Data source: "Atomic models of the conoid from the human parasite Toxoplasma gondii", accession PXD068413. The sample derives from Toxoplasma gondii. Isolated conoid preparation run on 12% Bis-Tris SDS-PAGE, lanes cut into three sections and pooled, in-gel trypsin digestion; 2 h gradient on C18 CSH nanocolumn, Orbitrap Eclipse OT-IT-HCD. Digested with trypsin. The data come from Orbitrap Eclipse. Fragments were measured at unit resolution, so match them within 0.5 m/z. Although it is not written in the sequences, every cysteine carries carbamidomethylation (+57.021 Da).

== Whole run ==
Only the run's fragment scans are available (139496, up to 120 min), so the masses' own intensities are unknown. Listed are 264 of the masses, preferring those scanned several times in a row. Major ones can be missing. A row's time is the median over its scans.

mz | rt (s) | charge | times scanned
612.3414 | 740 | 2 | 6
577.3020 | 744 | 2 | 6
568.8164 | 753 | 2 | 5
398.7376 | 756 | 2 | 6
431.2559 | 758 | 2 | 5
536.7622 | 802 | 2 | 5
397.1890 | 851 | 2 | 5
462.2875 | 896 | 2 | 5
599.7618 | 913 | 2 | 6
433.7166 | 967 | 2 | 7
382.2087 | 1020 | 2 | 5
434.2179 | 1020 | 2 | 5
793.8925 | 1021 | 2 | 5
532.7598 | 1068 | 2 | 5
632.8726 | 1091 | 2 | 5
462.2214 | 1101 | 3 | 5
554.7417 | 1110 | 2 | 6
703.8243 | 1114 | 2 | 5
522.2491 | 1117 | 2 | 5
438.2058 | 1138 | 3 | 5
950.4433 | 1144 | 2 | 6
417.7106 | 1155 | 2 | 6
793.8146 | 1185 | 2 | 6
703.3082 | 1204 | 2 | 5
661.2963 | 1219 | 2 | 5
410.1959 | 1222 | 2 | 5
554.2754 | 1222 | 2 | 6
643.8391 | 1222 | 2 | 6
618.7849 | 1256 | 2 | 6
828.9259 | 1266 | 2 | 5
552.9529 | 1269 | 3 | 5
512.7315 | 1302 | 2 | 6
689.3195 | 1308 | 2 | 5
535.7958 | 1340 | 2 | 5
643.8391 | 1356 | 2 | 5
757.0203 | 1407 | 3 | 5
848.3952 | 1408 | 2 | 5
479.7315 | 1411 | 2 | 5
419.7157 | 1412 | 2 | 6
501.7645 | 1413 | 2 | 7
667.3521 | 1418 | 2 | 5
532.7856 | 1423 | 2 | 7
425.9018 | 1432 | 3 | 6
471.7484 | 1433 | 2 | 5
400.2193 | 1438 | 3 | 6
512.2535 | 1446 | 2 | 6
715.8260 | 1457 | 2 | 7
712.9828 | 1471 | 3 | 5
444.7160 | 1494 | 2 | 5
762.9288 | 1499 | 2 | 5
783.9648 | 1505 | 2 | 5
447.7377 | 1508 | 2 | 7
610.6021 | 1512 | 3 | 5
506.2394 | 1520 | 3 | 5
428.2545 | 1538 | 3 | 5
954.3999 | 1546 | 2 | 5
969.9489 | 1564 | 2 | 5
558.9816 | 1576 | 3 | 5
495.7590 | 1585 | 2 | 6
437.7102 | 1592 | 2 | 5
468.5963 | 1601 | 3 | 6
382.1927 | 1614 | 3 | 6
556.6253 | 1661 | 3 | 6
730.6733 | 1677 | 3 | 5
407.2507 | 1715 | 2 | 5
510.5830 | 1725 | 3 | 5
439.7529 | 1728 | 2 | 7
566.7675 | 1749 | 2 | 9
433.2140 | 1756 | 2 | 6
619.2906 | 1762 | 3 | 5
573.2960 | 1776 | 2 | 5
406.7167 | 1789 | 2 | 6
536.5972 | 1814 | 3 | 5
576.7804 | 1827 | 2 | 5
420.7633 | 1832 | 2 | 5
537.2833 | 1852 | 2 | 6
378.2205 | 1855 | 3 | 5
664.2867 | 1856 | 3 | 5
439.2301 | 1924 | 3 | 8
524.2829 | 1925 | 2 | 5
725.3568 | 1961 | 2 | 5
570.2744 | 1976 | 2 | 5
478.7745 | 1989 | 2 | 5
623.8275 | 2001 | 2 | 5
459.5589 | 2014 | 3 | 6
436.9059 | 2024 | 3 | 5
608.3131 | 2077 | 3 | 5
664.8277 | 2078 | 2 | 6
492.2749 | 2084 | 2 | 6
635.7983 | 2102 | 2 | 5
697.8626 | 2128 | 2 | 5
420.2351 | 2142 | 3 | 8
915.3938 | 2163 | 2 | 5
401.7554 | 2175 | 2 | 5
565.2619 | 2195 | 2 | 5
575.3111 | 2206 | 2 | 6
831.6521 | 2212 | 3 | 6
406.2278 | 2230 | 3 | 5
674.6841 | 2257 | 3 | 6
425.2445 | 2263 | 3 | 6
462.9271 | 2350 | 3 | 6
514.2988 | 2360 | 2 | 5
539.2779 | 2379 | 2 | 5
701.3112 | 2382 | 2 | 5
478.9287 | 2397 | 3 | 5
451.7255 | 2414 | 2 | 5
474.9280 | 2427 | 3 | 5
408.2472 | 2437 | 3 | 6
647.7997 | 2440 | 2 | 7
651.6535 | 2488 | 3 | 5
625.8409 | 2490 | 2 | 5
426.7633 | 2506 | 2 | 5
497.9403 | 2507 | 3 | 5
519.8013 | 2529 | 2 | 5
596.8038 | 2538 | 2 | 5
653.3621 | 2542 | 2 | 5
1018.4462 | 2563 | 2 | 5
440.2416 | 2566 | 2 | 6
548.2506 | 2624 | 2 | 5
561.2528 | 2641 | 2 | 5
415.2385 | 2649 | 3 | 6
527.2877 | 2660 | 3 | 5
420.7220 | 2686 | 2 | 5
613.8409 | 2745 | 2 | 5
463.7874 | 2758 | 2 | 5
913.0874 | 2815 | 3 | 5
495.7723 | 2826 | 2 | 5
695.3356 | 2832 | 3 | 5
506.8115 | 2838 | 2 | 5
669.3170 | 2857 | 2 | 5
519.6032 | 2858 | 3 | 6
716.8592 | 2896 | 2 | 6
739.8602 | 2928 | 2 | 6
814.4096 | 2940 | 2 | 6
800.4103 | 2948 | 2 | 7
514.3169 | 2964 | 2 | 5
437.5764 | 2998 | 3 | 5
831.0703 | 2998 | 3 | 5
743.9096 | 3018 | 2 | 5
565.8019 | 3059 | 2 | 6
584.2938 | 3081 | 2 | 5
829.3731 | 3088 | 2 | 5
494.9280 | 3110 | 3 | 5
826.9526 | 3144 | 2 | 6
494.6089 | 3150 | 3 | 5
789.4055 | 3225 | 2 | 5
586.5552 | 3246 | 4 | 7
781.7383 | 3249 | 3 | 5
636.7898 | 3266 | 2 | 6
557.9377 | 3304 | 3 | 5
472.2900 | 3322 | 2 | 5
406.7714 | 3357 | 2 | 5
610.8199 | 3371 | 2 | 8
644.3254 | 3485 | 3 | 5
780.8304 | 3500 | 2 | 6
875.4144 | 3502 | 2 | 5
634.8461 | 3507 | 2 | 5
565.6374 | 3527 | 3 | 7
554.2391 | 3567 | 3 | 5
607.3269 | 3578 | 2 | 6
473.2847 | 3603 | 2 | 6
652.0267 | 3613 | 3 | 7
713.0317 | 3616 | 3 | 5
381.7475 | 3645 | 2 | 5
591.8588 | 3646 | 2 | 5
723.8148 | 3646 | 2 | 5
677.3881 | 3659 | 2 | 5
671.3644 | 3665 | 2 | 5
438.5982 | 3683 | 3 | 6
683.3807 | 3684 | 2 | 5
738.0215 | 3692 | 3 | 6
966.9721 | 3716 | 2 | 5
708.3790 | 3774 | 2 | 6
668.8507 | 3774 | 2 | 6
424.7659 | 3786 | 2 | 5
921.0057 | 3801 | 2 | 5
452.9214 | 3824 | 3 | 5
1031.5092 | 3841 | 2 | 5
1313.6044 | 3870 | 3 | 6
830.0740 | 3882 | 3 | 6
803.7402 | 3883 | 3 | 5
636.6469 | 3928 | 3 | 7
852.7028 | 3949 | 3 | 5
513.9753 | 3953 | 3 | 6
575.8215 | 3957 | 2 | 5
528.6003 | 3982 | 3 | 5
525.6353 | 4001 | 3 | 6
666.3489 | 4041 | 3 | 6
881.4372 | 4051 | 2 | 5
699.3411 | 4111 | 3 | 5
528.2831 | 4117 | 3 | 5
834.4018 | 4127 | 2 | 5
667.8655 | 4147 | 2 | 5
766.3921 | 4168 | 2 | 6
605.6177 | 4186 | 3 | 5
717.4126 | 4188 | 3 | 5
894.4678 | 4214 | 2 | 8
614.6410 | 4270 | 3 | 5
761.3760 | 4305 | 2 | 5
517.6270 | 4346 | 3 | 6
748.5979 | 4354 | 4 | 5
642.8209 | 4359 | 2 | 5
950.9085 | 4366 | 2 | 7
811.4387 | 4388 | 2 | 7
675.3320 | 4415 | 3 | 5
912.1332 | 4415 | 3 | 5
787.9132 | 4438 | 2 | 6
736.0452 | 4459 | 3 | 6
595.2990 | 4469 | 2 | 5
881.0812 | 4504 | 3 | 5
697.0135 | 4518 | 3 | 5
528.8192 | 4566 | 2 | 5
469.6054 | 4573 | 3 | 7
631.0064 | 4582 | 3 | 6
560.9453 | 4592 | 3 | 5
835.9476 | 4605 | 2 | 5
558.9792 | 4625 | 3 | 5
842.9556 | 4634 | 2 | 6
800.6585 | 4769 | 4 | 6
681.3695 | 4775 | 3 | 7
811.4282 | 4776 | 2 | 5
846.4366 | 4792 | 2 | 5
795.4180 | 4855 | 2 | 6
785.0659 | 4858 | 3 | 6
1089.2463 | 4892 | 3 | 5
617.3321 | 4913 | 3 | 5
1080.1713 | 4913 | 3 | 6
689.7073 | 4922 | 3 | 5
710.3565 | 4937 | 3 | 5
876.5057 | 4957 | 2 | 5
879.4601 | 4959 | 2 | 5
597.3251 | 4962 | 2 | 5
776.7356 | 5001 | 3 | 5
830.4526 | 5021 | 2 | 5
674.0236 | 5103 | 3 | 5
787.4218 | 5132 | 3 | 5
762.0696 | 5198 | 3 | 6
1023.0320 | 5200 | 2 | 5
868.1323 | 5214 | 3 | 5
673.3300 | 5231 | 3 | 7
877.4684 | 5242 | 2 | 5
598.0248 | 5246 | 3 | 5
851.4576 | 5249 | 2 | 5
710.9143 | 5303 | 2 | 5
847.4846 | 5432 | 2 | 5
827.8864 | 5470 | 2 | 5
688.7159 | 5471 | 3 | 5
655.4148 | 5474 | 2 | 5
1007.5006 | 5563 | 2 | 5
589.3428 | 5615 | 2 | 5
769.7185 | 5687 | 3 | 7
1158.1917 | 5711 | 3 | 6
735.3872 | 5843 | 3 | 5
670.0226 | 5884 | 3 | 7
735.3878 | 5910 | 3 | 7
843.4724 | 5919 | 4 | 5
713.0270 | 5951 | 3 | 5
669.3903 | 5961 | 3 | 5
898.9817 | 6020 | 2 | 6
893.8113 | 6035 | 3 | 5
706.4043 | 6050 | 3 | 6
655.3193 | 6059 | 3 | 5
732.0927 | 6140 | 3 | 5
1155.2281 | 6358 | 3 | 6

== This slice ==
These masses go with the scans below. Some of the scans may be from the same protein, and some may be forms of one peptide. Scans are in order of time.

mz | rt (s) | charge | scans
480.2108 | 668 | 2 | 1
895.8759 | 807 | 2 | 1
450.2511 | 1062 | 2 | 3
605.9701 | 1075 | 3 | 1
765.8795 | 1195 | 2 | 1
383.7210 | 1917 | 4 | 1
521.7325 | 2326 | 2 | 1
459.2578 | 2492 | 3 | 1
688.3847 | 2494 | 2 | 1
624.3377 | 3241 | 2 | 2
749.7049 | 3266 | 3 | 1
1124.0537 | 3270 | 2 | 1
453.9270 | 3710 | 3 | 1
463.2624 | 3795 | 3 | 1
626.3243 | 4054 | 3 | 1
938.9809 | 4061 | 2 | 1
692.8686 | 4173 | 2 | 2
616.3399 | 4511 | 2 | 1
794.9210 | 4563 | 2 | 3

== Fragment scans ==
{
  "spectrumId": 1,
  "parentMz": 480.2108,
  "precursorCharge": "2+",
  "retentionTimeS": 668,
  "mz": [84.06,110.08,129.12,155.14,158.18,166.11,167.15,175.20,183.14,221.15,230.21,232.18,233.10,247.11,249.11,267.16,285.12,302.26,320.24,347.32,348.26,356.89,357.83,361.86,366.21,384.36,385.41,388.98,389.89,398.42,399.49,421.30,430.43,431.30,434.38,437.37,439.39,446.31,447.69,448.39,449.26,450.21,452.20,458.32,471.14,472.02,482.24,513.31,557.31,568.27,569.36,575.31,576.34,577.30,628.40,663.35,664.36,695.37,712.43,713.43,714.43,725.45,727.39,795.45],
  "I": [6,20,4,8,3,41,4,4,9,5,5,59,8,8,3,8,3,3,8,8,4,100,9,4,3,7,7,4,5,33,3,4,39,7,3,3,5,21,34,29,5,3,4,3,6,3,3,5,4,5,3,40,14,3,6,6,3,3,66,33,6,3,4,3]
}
Peptide call: unassigned

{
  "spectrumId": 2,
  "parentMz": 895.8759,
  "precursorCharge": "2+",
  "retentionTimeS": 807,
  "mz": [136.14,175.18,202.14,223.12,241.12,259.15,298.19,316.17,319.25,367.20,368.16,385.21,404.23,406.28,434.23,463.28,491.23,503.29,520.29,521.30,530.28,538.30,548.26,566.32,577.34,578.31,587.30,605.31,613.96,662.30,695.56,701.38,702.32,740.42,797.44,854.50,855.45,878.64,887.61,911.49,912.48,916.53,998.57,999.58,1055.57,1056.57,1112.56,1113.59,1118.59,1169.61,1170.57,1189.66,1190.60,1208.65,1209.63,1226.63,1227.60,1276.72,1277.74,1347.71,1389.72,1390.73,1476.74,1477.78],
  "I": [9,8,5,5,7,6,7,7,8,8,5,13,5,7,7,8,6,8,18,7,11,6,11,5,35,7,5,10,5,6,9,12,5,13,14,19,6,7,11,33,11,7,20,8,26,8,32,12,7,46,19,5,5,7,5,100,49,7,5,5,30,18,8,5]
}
Peptide call: EEGQASASDGSAPEAGGDR - strong, 90%
Labelled peaks: 175.18 y1; 241.12 b2-H2O; 259.15 b2; 298.19 b3-H2O; 316.17 b3; 404.23 y4; 587.30 y6-NH3; 701.38 y7; 702.32 y7 isotope; 916.53 y10; 1118.59 y12; 1169.61 b13-H2O; 1170.57 b13-H2O isotope; 1189.66 y13; 1276.72 y14; 1277.74 y14 isotope; 1347.71 y15

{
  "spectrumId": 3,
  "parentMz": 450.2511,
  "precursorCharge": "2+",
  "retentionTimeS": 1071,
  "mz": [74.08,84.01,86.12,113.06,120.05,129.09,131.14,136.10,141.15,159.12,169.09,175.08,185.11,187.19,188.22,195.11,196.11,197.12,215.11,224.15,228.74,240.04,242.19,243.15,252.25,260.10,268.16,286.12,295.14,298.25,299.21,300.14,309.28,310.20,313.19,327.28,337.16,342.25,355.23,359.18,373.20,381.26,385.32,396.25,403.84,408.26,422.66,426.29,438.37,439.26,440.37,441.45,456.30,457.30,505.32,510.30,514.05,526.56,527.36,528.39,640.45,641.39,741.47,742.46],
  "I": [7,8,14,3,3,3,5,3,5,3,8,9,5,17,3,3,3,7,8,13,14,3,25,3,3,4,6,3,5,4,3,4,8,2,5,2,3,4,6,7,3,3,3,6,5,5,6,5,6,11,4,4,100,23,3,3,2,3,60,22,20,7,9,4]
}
Peptide call: GTTLAPPSR - very strong, 99%
Labelled peaks: 86.12 immonium L/I; 131.14 a2; 141.15 b2-H2O; 159.12 b2; 175.08 y1; 228.74 y4^2; 242.19 b3-H2O; 260.10 b3; 342.25 y3-NH3; 355.23 b4-H2O; 359.18 y3; 373.20 b4; 426.29 b5-H2O; 438.37 y4-H2O; 439.26 y4-NH3; 440.37 y4-NH3 isotope; 456.30 y4; 457.30 y4 isotope; 510.30 y5-NH3; 527.36 y5; 528.39 y5 isotope; 640.45 y6; 641.39 y6 isotope; 741.47 y7; 742.46 y7 isotope

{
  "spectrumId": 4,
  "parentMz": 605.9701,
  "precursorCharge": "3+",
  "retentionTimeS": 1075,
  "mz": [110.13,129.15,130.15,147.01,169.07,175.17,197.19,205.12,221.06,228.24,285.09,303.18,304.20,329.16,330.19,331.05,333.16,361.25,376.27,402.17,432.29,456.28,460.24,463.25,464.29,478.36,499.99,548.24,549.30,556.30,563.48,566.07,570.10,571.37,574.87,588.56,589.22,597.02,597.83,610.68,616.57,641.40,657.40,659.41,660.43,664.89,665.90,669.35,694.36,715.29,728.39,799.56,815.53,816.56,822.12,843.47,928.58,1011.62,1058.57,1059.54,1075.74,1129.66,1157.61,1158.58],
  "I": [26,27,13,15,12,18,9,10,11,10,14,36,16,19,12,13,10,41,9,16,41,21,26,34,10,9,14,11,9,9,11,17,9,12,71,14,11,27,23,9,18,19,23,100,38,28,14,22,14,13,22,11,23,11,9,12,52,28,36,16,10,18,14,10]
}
Peptide call: ERTAQAADSAGVPVSGSGR - very strong, 99%
Labelled peaks: 175.17 y1; 376.27 y4; 463.25 y5; 464.29 y5 isotope; 641.40 y7-H2O; 657.40 b6; 659.41 y7; 660.43 y7 isotope; 715.29 y16^2; 728.39 b7; 815.53 y9; 816.56 y9 isotope; 843.47 b8; 1058.57 b11; 1059.54 b11 isotope; 1157.61 b12; 1158.58 b12 isotope

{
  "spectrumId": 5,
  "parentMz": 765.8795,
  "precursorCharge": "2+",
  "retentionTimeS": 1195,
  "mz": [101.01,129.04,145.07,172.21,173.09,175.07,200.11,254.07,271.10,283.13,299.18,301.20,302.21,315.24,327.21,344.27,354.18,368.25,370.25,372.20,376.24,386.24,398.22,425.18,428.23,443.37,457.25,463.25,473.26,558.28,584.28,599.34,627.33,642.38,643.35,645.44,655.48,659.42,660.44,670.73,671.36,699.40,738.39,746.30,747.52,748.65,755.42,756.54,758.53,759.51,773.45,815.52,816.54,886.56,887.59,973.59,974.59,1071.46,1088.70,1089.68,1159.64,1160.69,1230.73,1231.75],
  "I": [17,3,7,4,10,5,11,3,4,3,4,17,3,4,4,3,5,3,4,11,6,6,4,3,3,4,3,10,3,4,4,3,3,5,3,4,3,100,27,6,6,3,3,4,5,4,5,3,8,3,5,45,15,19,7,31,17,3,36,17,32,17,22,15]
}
Compared with scan 4, the neutral mass is about 285.14 Da lighter. The peaks in common include scan 4's y1, y4, y5, y7 and y9. Moved by the same mass: that scan's b6 to 372.20 (b4 here), b7 to 443.37 (b5 here), b8 to 558.28 (b6 here), b11 to 773.45 (b9 here).
Peptide call: TAQAADSAGVPVSGSGR - very strong, 99%
Labelled peaks: 145.07 a2; 173.09 b2; 175.07 y1; 283.13 b3-H2O; 301.20 b3; 344.27 a4; 354.18 b4-H2O; 372.20 b4; 376.24 y4; 425.18 b5-H2O; 443.37 b5; 463.25 y5; 558.28 b6; 627.33 b7-H2O; 642.38 y7-NH3; 645.44 b7; 659.42 y7; 660.44 y7 isotope; 699.40 b8-NH3; 755.42 b9-H2O; 756.54 b9-H2O isotope; 758.53 y8; 759.51 y8 isotope; 773.45 b9; 815.52 y9; 816.54 y9 isotope; 886.56 y10; 887.59 y10 isotope; 973.59 y11; 974.59 y11 isotope; 1088.70 y12; 1089.68 y12 isotope; 1159.64 y13; 1160.69 y13 isotope; 1230.73 y14; 1231.75 y14 isotope

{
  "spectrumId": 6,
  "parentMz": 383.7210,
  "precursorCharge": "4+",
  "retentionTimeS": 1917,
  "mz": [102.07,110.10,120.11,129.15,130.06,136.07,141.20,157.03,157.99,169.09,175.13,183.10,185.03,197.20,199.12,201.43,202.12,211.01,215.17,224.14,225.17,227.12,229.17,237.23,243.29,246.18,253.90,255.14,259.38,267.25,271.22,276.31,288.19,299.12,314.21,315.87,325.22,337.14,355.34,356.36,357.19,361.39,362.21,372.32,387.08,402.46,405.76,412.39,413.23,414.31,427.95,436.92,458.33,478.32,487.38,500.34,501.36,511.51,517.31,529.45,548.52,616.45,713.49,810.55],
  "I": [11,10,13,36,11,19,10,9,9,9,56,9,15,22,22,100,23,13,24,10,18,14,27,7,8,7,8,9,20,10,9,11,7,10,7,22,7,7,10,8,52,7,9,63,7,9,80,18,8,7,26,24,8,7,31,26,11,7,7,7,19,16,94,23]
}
Peptide call: KLIGM[Oxidation]TELIDARR - very strong, 99%
Labelled peaks: 175.13 y1; 224.14 b2-H2O; 225.17 b2-NH3; 259.38 y4^2; 314.21 y2-NH3; 315.87 y5^2; 325.22 y8^3; 337.14 b3-H2O; 355.34 b3; 372.32 y6^2; 412.39 b4; 436.92 y7^2; 478.32 y8-H2O^2; 487.38 y8^2; 517.31 y4

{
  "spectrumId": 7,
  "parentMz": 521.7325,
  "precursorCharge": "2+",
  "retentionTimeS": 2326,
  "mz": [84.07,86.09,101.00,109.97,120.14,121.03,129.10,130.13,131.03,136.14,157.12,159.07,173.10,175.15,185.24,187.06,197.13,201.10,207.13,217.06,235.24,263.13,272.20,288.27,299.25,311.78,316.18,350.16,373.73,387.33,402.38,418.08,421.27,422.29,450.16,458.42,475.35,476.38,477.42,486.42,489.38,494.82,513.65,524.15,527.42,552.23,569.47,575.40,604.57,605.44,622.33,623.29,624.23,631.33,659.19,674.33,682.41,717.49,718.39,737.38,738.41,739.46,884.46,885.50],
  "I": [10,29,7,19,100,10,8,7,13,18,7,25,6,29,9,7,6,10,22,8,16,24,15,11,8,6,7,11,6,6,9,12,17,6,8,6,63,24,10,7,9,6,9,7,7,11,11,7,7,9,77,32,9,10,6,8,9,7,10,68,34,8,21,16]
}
Peptide call: ASFDFGGADR - very strong, 99%
Labelled peaks: 120.14 immonium F; 131.03 a2; 157.12 y1-H2O; 159.07 b2; 175.15 y1; 272.20 y2-H2O; 288.27 b3-H2O; 311.78 y6^2; 421.27 b4; 422.29 b4 isotope; 475.35 y5; 476.38 y5 isotope; 486.42 y9^2; 622.33 y6; 623.29 y6 isotope; 682.41 b7; 737.38 y7; 738.41 y7 isotope; 884.46 y8

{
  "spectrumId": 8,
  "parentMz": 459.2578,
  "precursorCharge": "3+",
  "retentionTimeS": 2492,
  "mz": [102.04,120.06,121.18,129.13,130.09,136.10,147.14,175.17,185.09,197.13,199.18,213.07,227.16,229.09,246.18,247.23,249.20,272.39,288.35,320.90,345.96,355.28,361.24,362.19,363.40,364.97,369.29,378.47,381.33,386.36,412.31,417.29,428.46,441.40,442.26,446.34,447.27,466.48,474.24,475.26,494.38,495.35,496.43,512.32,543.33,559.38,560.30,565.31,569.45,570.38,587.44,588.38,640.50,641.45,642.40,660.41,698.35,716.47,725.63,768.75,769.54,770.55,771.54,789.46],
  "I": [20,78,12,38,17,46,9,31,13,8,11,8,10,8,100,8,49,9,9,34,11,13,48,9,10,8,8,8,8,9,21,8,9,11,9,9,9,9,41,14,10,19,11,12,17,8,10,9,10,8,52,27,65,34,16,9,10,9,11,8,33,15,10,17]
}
Against scan 6, this peptide measures about 156.10 Da lighter. The peaks in common include scan 6's b3, b4 and y1. Moved by the same mass: scan 6's y4 to 361.24 (y3 here).
Peptide call: KLIGM[Oxidation]TELIDAR - very strong, 99%
Labelled peaks: 175.17 y1; 246.18 y2; 355.28 b3; 361.24 y3; 362.19 y3 isotope; 386.36 b7-H2O^2; 412.31 b4; 474.24 y4; 475.26 y4 isotope; 559.38 b5; 587.44 y5; 660.41 b6; 716.47 y6; 789.46 b7

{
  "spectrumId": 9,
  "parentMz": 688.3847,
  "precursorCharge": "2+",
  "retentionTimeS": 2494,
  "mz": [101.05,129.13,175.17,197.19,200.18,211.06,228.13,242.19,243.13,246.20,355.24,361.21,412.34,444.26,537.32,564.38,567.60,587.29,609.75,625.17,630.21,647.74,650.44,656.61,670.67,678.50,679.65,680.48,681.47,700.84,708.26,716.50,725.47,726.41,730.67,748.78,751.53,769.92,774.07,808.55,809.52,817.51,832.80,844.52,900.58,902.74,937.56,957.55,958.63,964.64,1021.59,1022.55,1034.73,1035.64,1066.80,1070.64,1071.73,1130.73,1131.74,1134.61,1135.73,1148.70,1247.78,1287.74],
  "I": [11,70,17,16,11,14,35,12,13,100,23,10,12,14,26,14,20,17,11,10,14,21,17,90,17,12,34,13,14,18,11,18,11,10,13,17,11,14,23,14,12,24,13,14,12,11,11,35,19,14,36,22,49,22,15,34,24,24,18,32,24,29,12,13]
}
Same neutral mass as scan 8, at another charge and at about the same time. Shared peaks include that scan's b3, b4, y1, y2, y3, y5 and y6.
Peptide call: KLIGM[Oxidation]TELIDAR - very strong, 99%
Labelled peaks: 175.17 y1; 228.13 y2-H2O; 242.19 b2; 246.20 y2; 355.24 b3; 361.21 y3; 412.34 b4; 587.29 y5; 679.65 prec-H2O^2; 716.50 y6; 817.51 y7; 964.64 y8; 1021.59 y9; 1022.55 y9 isotope; 1130.73 b10; 1131.74 b10 isotope; 1134.61 y10; 1135.73 y10 isotope; 1247.78 y11

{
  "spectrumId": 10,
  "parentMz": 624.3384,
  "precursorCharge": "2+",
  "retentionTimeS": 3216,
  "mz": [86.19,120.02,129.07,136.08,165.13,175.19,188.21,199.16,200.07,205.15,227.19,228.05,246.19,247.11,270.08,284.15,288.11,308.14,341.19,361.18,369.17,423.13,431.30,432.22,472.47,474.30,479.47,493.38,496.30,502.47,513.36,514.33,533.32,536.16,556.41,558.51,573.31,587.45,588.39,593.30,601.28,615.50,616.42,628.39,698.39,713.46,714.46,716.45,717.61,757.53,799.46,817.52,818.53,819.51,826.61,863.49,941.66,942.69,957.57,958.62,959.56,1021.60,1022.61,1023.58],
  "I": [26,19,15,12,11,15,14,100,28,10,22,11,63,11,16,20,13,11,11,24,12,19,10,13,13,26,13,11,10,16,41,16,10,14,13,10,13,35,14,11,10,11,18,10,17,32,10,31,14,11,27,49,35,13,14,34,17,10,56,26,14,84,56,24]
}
Against scan 8, this peptide measures about 128.09 Da lighter. Recurring here: scan 8's y1, y2, y3, y4, y5 and y6. Shifted by that mass: scan 8's b3 to 227.19 (b2 here), b4 to 284.15 (b3 here), b5 to 431.30 (b4 here).
Peptide call: LIGM[Oxidation]TELIDAR - very strong, 99%
Labelled peaks: 175.19 y1; 199.16 a2; 227.19 b2; 246.19 y2; 284.15 b3; 361.18 y3; 431.30 b4; 474.30 y4; 587.45 y5; 588.39 y5 isotope; 615.50 prec-H2O^2; 698.39 y6-H2O; 716.45 y6; 717.61 y6 isotope; 799.46 y7-H2O; 817.52 y7; 1021.60 y9; 1022.61 y9 isotope

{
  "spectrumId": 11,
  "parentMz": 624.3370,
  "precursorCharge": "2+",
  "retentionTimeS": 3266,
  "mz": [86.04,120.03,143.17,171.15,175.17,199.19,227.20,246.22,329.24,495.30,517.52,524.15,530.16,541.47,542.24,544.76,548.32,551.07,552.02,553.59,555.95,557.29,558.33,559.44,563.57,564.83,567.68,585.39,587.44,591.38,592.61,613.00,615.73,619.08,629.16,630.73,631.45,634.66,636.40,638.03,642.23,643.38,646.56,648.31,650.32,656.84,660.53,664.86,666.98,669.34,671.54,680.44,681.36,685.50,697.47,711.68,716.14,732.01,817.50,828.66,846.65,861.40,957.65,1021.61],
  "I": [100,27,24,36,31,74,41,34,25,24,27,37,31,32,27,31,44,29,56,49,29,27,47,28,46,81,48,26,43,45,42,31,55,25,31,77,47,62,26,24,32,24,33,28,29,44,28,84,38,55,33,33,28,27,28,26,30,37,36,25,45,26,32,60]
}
The same precursor as scan 10. The peaks in common include scan 10's b2, y1, y2, y5, y7 and y9.
Peptide call: LIGM[Oxidation]TELIDAR - very strong, 99%
Labelled peaks: 175.17 y1; 199.19 a2; 227.20 b2; 246.22 y2; 587.44 y5; 615.73 prec-H2O^2; 817.50 y7; 1021.61 y9

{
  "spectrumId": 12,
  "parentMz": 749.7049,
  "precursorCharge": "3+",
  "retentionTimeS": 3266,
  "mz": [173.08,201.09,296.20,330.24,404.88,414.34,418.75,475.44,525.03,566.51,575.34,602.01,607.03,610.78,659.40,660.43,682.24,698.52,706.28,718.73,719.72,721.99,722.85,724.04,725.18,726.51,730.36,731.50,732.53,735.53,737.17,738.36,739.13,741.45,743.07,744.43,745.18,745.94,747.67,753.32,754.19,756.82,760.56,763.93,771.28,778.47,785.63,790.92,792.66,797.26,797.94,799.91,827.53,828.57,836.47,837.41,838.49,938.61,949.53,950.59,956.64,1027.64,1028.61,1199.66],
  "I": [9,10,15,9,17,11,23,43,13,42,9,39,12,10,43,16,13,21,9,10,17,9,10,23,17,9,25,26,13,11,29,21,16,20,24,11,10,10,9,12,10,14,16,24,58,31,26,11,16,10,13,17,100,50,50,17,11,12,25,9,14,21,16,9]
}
Peptide call: M[Oxidation]SIM[Oxidation]QNVIVTAAEPAPESQAK - very strong, 99%
Labelled peaks: 330.24 b3-H2O or y6^2; 414.34 y8^2; 475.44 b8^2; 566.51 b10-H2O^2; 575.34 b10^2; 602.01 b11-H2O^2; 610.78 b11^2; 659.40 y6; 660.43 y6 isotope; 730.36 y7; 827.53 y8; 828.57 y8 isotope; 836.47 b7; 837.41 b7 isotope; 949.53 b8; 956.64 y9; 1027.64 y10; 1028.61 y10 isotope; 1199.66 y12

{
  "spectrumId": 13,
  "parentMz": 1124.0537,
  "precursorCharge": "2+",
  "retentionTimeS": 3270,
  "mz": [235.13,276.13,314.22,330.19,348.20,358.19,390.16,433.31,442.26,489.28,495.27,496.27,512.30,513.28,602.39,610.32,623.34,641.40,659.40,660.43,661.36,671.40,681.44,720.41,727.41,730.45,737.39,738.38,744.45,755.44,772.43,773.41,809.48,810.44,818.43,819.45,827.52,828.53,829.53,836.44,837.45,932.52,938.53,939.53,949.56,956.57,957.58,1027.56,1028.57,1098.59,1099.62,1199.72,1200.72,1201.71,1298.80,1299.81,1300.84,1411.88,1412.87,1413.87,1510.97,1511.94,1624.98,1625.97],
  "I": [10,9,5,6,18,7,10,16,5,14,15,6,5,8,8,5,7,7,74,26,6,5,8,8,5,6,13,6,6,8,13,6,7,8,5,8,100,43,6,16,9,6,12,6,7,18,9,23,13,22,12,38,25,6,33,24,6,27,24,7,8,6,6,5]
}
The same neutral mass as scan 12, in a different charge state and at about the same time. The peaks in common include scan 12's b7, b8, y6, y7, y8, y9, y10 and y12.
Peptide call: M[Oxidation]SIM[Oxidation]QNVIVTAAEPAPESQAK - very strong, 99%
Labelled peaks: 235.13 b2; 330.19 b3-H2O; 348.20 b3; 433.31 y4; 495.27 b4; 496.27 b4 isotope; 623.34 b5; 641.40 y6-H2O; 659.40 y6; 660.43 y6 isotope; 720.41 b6-NH3; 730.45 y7; 737.39 b6; 738.38 b6 isotope; 809.48 y8-H2O; 810.44 y8-NH3; 818.43 b7-H2O; 819.45 b7-NH3; 827.52 y8; 828.53 y8 isotope; 836.44 b7; 837.45 b7 isotope; 932.52 b8-NH3; 938.53 y9-H2O; 949.56 b8; 956.57 y9; 957.58 y9 isotope; 1027.56 y10; 1028.57 y10 isotope; 1098.59 y11; 1099.62 y11 isotope; 1199.72 y12; 1200.72 y12 isotope; 1298.80 y13; 1299.81 y13 isotope; 1411.88 y14; 1412.87 y14 isotope; 1510.97 y15; 1511.94 y15 isotope; 1624.98 y16; 1625.97 y16 isotope

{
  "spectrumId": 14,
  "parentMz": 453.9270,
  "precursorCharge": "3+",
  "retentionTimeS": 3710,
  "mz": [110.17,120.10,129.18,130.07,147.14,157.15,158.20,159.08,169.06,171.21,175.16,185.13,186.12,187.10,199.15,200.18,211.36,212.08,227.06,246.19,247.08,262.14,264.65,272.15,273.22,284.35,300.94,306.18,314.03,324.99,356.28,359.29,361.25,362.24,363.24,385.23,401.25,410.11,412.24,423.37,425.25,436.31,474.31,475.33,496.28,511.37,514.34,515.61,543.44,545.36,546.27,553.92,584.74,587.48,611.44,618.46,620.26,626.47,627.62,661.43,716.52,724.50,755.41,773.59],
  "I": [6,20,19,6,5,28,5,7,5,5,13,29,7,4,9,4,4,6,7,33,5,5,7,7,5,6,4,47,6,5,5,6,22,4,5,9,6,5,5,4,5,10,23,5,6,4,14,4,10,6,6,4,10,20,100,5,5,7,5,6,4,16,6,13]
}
Compared with scan 8, the neutral mass is about 15.99 Da lighter. Recurring here: that scan's y1, y2, y3, y4, y5 and y6. Shifted by that mass: that scan's b5 to 543.44, b7 to 773.59.
Peptide call: KLIGMTELIDAR - very strong, 99%
Labelled peaks: 157.15 y1-H2O; 175.16 y1; 246.19 y2; 361.25 y3; 362.24 y3 isotope; 474.31 y4; 475.33 y4 isotope; 543.44 b5; 587.48 y5; 626.47 b6-H2O; 716.52 y6; 773.59 b7

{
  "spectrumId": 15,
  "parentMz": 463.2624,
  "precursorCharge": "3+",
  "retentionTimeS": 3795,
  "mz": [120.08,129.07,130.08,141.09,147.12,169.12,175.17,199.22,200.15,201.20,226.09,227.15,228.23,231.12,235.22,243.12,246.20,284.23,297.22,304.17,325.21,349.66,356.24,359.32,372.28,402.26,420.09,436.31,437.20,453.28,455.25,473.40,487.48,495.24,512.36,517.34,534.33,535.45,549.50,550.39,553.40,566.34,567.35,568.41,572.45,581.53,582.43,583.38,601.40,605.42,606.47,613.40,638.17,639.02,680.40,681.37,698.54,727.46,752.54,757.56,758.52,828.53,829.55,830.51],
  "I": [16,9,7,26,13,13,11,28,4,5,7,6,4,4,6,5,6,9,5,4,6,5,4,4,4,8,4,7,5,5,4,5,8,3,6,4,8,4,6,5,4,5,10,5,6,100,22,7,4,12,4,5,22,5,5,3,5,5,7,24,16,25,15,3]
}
Against scan 6, the neutral mass is about 144.09 Da lighter. Recurring here: scan 6's y1, y4, y6^2 and y8^2.
Peptide call: LIGMTELIDARR - very strong, 99%
Labelled peaks: 175.17 y1; 199.22 a2; 284.23 b3; 372.28 y6^2; 402.26 y3; 487.48 y8^2; 517.34 y4; 581.53 y10^2; 638.17 y11^2

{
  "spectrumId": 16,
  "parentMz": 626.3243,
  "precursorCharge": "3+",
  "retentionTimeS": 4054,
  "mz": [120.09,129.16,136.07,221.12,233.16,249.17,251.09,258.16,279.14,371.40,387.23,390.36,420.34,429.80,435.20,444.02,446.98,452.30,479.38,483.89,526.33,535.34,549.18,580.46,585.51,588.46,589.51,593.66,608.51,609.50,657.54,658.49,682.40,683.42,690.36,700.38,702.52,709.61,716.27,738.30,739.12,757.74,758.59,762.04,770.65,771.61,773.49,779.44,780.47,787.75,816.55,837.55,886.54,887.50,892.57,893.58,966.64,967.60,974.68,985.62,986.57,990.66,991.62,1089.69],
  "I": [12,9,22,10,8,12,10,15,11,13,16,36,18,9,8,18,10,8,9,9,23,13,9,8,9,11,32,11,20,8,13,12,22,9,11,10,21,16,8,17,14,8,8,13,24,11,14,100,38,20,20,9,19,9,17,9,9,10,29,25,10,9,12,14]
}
Peptide call: CKINQELVLPFDASSR - very strong, 99%
Labelled peaks: 120.09 immonium F; 387.23 b6^2; 390.36 y7^2; 420.34 y4; 444.02 b7^2; 446.98 y8^2; 535.34 y5; 589.51 b10-H2O^2; 682.40 y6; 683.42 y6 isotope; 773.49 b6; 779.44 y7; 780.47 y7 isotope; 886.54 b7; 887.50 b7 isotope; 892.57 y8; 893.58 y8 isotope; 967.60 b8-H2O; 985.62 b8; 986.57 b8 isotope; 991.62 y9

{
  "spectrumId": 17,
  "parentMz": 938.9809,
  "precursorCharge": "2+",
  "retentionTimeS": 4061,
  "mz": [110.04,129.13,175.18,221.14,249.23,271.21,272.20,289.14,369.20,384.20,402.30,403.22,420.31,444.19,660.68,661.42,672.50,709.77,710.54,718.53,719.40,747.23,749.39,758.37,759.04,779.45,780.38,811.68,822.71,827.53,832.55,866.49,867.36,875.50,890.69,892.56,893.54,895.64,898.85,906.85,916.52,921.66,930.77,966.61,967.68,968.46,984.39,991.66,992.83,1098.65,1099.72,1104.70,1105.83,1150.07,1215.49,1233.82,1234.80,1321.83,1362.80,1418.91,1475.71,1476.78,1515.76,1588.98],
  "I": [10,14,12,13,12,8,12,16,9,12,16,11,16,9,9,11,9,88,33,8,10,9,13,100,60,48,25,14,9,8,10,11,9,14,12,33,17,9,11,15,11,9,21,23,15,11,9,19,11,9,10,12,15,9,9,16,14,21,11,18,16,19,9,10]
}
The same neutral mass as scan 16, at another charge and at about the same time. Shared peaks include that scan's y4, y7, y8 and y9.
Peptide call: CKINQELVLPFDASSR - very strong, 99%
Labelled peaks: 175.18 y1; 271.21 b2-H2O; 272.20 b2-NH3; 289.14 b2; 384.20 b3-H2O; 402.30 b3; 420.31 y4; 779.45 y7; 780.38 y7 isotope; 875.50 y8-NH3; 892.56 y8; 893.54 y8 isotope; 991.66 y9; 992.83 y9 isotope; 1098.65 b9; 1104.70 y10; 1233.82 y11; 1234.80 y11 isotope; 1475.71 y13; 1588.98 y14

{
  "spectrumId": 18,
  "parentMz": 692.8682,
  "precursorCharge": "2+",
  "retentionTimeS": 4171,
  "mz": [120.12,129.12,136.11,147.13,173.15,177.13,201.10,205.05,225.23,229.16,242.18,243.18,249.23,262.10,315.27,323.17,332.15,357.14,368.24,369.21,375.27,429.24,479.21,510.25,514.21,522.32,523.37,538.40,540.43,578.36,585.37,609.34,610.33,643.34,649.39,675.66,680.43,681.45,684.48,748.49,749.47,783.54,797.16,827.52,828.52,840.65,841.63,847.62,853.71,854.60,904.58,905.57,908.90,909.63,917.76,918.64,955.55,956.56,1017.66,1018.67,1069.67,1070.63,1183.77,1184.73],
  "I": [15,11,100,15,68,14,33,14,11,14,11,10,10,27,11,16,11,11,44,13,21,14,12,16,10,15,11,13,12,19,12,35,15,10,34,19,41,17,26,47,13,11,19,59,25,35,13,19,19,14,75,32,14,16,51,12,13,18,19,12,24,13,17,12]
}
Peptide call: GFYLGVVAVM[Oxidation]GQK - very strong, 99%
Labelled peaks: 120.12 immonium F; 129.12 y1-H2O; 136.11 immonium Y; 147.13 y1; 177.13 a2; 205.05 b2; 315.27 y3-NH3; 332.15 y3; 368.24 b3; 369.21 b3 isotope; 479.21 y4; 510.25 a5; 538.40 b5; 578.36 y5; 649.39 y6; 748.49 y7; 749.47 y7 isotope; 847.62 y8; 904.58 y9; 905.57 y9 isotope; 1017.66 y10; 1018.67 y10 isotope

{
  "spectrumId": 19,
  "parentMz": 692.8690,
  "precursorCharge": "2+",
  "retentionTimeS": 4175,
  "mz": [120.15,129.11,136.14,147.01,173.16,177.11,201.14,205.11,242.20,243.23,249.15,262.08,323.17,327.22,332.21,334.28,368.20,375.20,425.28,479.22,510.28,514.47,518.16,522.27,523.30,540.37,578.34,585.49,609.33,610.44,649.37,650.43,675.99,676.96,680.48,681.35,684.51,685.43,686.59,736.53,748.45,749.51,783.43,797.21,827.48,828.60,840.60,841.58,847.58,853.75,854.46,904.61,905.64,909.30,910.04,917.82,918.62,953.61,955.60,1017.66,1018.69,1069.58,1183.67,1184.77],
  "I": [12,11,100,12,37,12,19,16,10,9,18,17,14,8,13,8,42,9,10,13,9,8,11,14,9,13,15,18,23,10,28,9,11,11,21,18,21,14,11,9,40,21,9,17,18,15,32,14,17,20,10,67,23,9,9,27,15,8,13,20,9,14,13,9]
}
Same precursor as scan 18 and at about the same time. Shared peaks include that scan's y3, y4, y5, y6, y7, y8, y9 and y10.
Peptide call: GFYLGVVAVM[Oxidation]GQK - very strong, 99%
Labelled peaks: 120.15 immonium F; 129.11 y1-H2O; 136.14 immonium Y; 147.01 y1; 177.11 a2; 205.11 b2; 332.21 y3; 368.20 b3; 479.22 y4; 510.28 a5; 578.34 y5; 649.37 y6; 650.43 y6 isotope; 736.53 b7; 748.45 y7; 749.51 y7 isotope; 847.58 y8; 904.61 y9; 905.64 y9 isotope; 1017.66 y10; 1018.69 y10 isotope

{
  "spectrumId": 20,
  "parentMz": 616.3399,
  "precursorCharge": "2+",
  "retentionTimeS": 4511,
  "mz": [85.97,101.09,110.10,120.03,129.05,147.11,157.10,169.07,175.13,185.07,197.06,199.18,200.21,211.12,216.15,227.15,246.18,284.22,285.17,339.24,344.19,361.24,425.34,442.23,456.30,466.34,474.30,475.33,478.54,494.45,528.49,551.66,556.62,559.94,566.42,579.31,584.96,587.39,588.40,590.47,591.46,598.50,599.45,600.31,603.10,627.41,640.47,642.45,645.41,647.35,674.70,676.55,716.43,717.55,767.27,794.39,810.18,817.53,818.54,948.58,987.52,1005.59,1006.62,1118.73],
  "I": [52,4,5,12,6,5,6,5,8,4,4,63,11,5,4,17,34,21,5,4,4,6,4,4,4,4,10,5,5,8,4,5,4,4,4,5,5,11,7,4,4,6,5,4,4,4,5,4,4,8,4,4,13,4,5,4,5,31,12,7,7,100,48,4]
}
Compared with scan 11, this peptide measures about 15.99 Da lighter. Shared peaks include that scan's b2, y1, y2, y5 and y7. Shifted by that mass: scan 11's y9 to 1005.59.
Peptide call: LIGMTELIDAR - very strong, 99%
Labelled peaks: 157.10 y1-H2O; 175.13 y1; 199.18 a2; 227.15 b2; 246.18 y2; 284.22 b3; 344.19 y3-NH3; 361.24 y3; 456.30 y4-H2O; 474.30 y4; 559.94 y10^2; 587.39 y5; 627.41 b6-H2O; 645.41 b6; 716.43 y6; 717.55 y6 isotope; 817.53 y7; 818.54 y7 isotope; 948.58 y8; 987.52 y9-H2O; 1005.59 y9; 1006.62 y9 isotope; 1118.73 y10

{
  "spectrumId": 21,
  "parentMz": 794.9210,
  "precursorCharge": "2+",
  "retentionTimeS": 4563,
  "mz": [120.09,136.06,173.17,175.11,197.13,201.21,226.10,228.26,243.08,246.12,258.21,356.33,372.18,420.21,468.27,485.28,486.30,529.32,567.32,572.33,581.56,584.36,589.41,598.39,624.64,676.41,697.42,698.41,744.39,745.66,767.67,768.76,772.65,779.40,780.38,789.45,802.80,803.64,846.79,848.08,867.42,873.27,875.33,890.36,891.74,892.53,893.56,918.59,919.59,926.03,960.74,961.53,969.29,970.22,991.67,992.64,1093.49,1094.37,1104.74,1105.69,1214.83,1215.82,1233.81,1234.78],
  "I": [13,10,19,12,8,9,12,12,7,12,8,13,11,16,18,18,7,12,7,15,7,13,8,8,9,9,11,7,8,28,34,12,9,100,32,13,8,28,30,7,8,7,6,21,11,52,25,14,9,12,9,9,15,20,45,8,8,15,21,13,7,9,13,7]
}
Relative to scan 17, the neutral mass is about 288.12 Da lighter. Shared peaks include scan 17's y1, y4, y7, y8, y9, y10 and y11.
Peptide call: INQELVLPFDASSR - very strong, 99%
Labelled peaks: 120.09 immonium F; 175.11 y1; 228.26 b2; 356.33 b3; 420.21 y4; 468.27 b4-NH3; 485.28 b4; 486.30 b4 isotope; 581.56 b5-NH3; 598.39 b5; 697.42 b6; 779.40 y7; 780.38 y7 isotope; 875.33 y8-NH3; 892.53 y8; 893.56 y8 isotope; 991.67 y9; 992.64 y9 isotope; 1104.74 y10; 1105.69 y10 isotope; 1215.82 y11-H2O; 1233.81 y11; 1234.78 y11 isotope

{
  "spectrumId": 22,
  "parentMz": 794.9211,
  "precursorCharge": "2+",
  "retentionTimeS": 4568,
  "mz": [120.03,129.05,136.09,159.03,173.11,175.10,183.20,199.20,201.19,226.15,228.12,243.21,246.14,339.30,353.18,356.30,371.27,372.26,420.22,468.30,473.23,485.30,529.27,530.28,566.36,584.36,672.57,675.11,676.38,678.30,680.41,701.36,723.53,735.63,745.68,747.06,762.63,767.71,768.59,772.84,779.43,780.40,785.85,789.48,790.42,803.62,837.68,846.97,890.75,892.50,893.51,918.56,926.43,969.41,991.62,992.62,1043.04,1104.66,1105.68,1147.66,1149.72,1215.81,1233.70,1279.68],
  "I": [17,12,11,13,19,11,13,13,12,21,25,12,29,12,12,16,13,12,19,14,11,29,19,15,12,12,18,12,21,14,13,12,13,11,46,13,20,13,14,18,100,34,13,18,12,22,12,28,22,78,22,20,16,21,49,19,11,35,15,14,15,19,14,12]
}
The same precursor as scan 21 and at about the same time. Shared peaks include scan 21's b4, y1, y4, y7, y8, y9, y10 and y11.
Peptide call: INQELVLPFDASSR - very strong, 99%
Labelled peaks: 120.03 immonium F; 175.10 y1; 228.12 b2; 339.30 b3-NH3; 356.30 b3; 420.22 y4; 468.30 b4-NH3; 485.30 b4; 680.41 b6-NH3; 779.43 y7; 780.40 y7 isotope; 785.85 prec-H2O^2; 892.50 y8; 893.51 y8 isotope; 991.62 y9; 992.62 y9 isotope; 1104.66 y10; 1105.68 y10 isotope; 1233.70 y11

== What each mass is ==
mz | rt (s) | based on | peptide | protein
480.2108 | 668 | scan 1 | unlabelled | -
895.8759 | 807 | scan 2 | EEGQASASDGSAPEAGGDR | Uncharacterized protein (A0A7J6K4M9)
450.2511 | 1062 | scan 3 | GTTLAPPSR | Uncharacterized protein (A0A7J6K4M9)
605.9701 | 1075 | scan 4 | ERTAQAADSAGVPVSGSGR | Uncharacterized protein (A0A7J6K4M9)
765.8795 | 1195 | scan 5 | TAQAADSAGVPVSGSGR | Uncharacterized protein (A0A7J6K4M9)
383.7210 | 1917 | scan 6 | KLIGM[Oxidation]TELIDARR | Uncharacterized protein (A0A7J6K4M9)
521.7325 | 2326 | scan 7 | ASFDFGGADR | Uncharacterized protein (A0A7J6K4M9)
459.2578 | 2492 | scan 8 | KLIGM[Oxidation]TELIDAR | Uncharacterized protein (A0A7J6K4M9)
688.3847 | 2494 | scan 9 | KLIGM[Oxidation]TELIDAR | Uncharacterized protein (A0A7J6K4M9)
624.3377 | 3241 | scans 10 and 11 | LIGM[Oxidation]TELIDAR | Uncharacterized protein (A0A7J6K4M9)
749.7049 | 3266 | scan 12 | M[Oxidation]SIM[Oxidation]QNVIVTAAEPAPESQAK | Uncharacterized protein (A0A7J6K4M9)
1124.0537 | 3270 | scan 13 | M[Oxidation]SIM[Oxidation]QNVIVTAAEPAPESQAK | Uncharacterized protein (A0A7J6K4M9)
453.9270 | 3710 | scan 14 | KLIGMTELIDAR | Uncharacterized protein (A0A7J6K4M9)
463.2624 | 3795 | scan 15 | LIGMTELIDARR | Uncharacterized protein (A0A7J6K4M9)
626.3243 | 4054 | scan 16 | CKINQELVLPFDASSR | Uncharacterized protein (A0A7J6K4M9)
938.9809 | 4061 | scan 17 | CKINQELVLPFDASSR | Uncharacterized protein (A0A7J6K4M9)
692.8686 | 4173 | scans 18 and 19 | GFYLGVVAVM[Oxidation]GQK | Uncharacterized protein (A0A7J6K4M9)
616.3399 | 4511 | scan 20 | LIGMTELIDAR | Uncharacterized protein (A0A7J6K4M9)
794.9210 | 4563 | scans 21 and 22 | INQELVLPFDASSR | Uncharacterized protein (A0A7J6K4M9)

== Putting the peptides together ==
- Scans 2, 3, 4, 5, 6, 7, 8, 9, 10, 11, 12, 13, 14, 15, 16, 17, 18, 19, 20, 21 and 22: 13 peptides of Uncharacterized protein (TGRH88_072560, A0A7J6K4M9). These scans cover residues 606-634, 645-657, 712-721, 813-833, 835-853, 870-888 and 905-913 of its 1152 residues.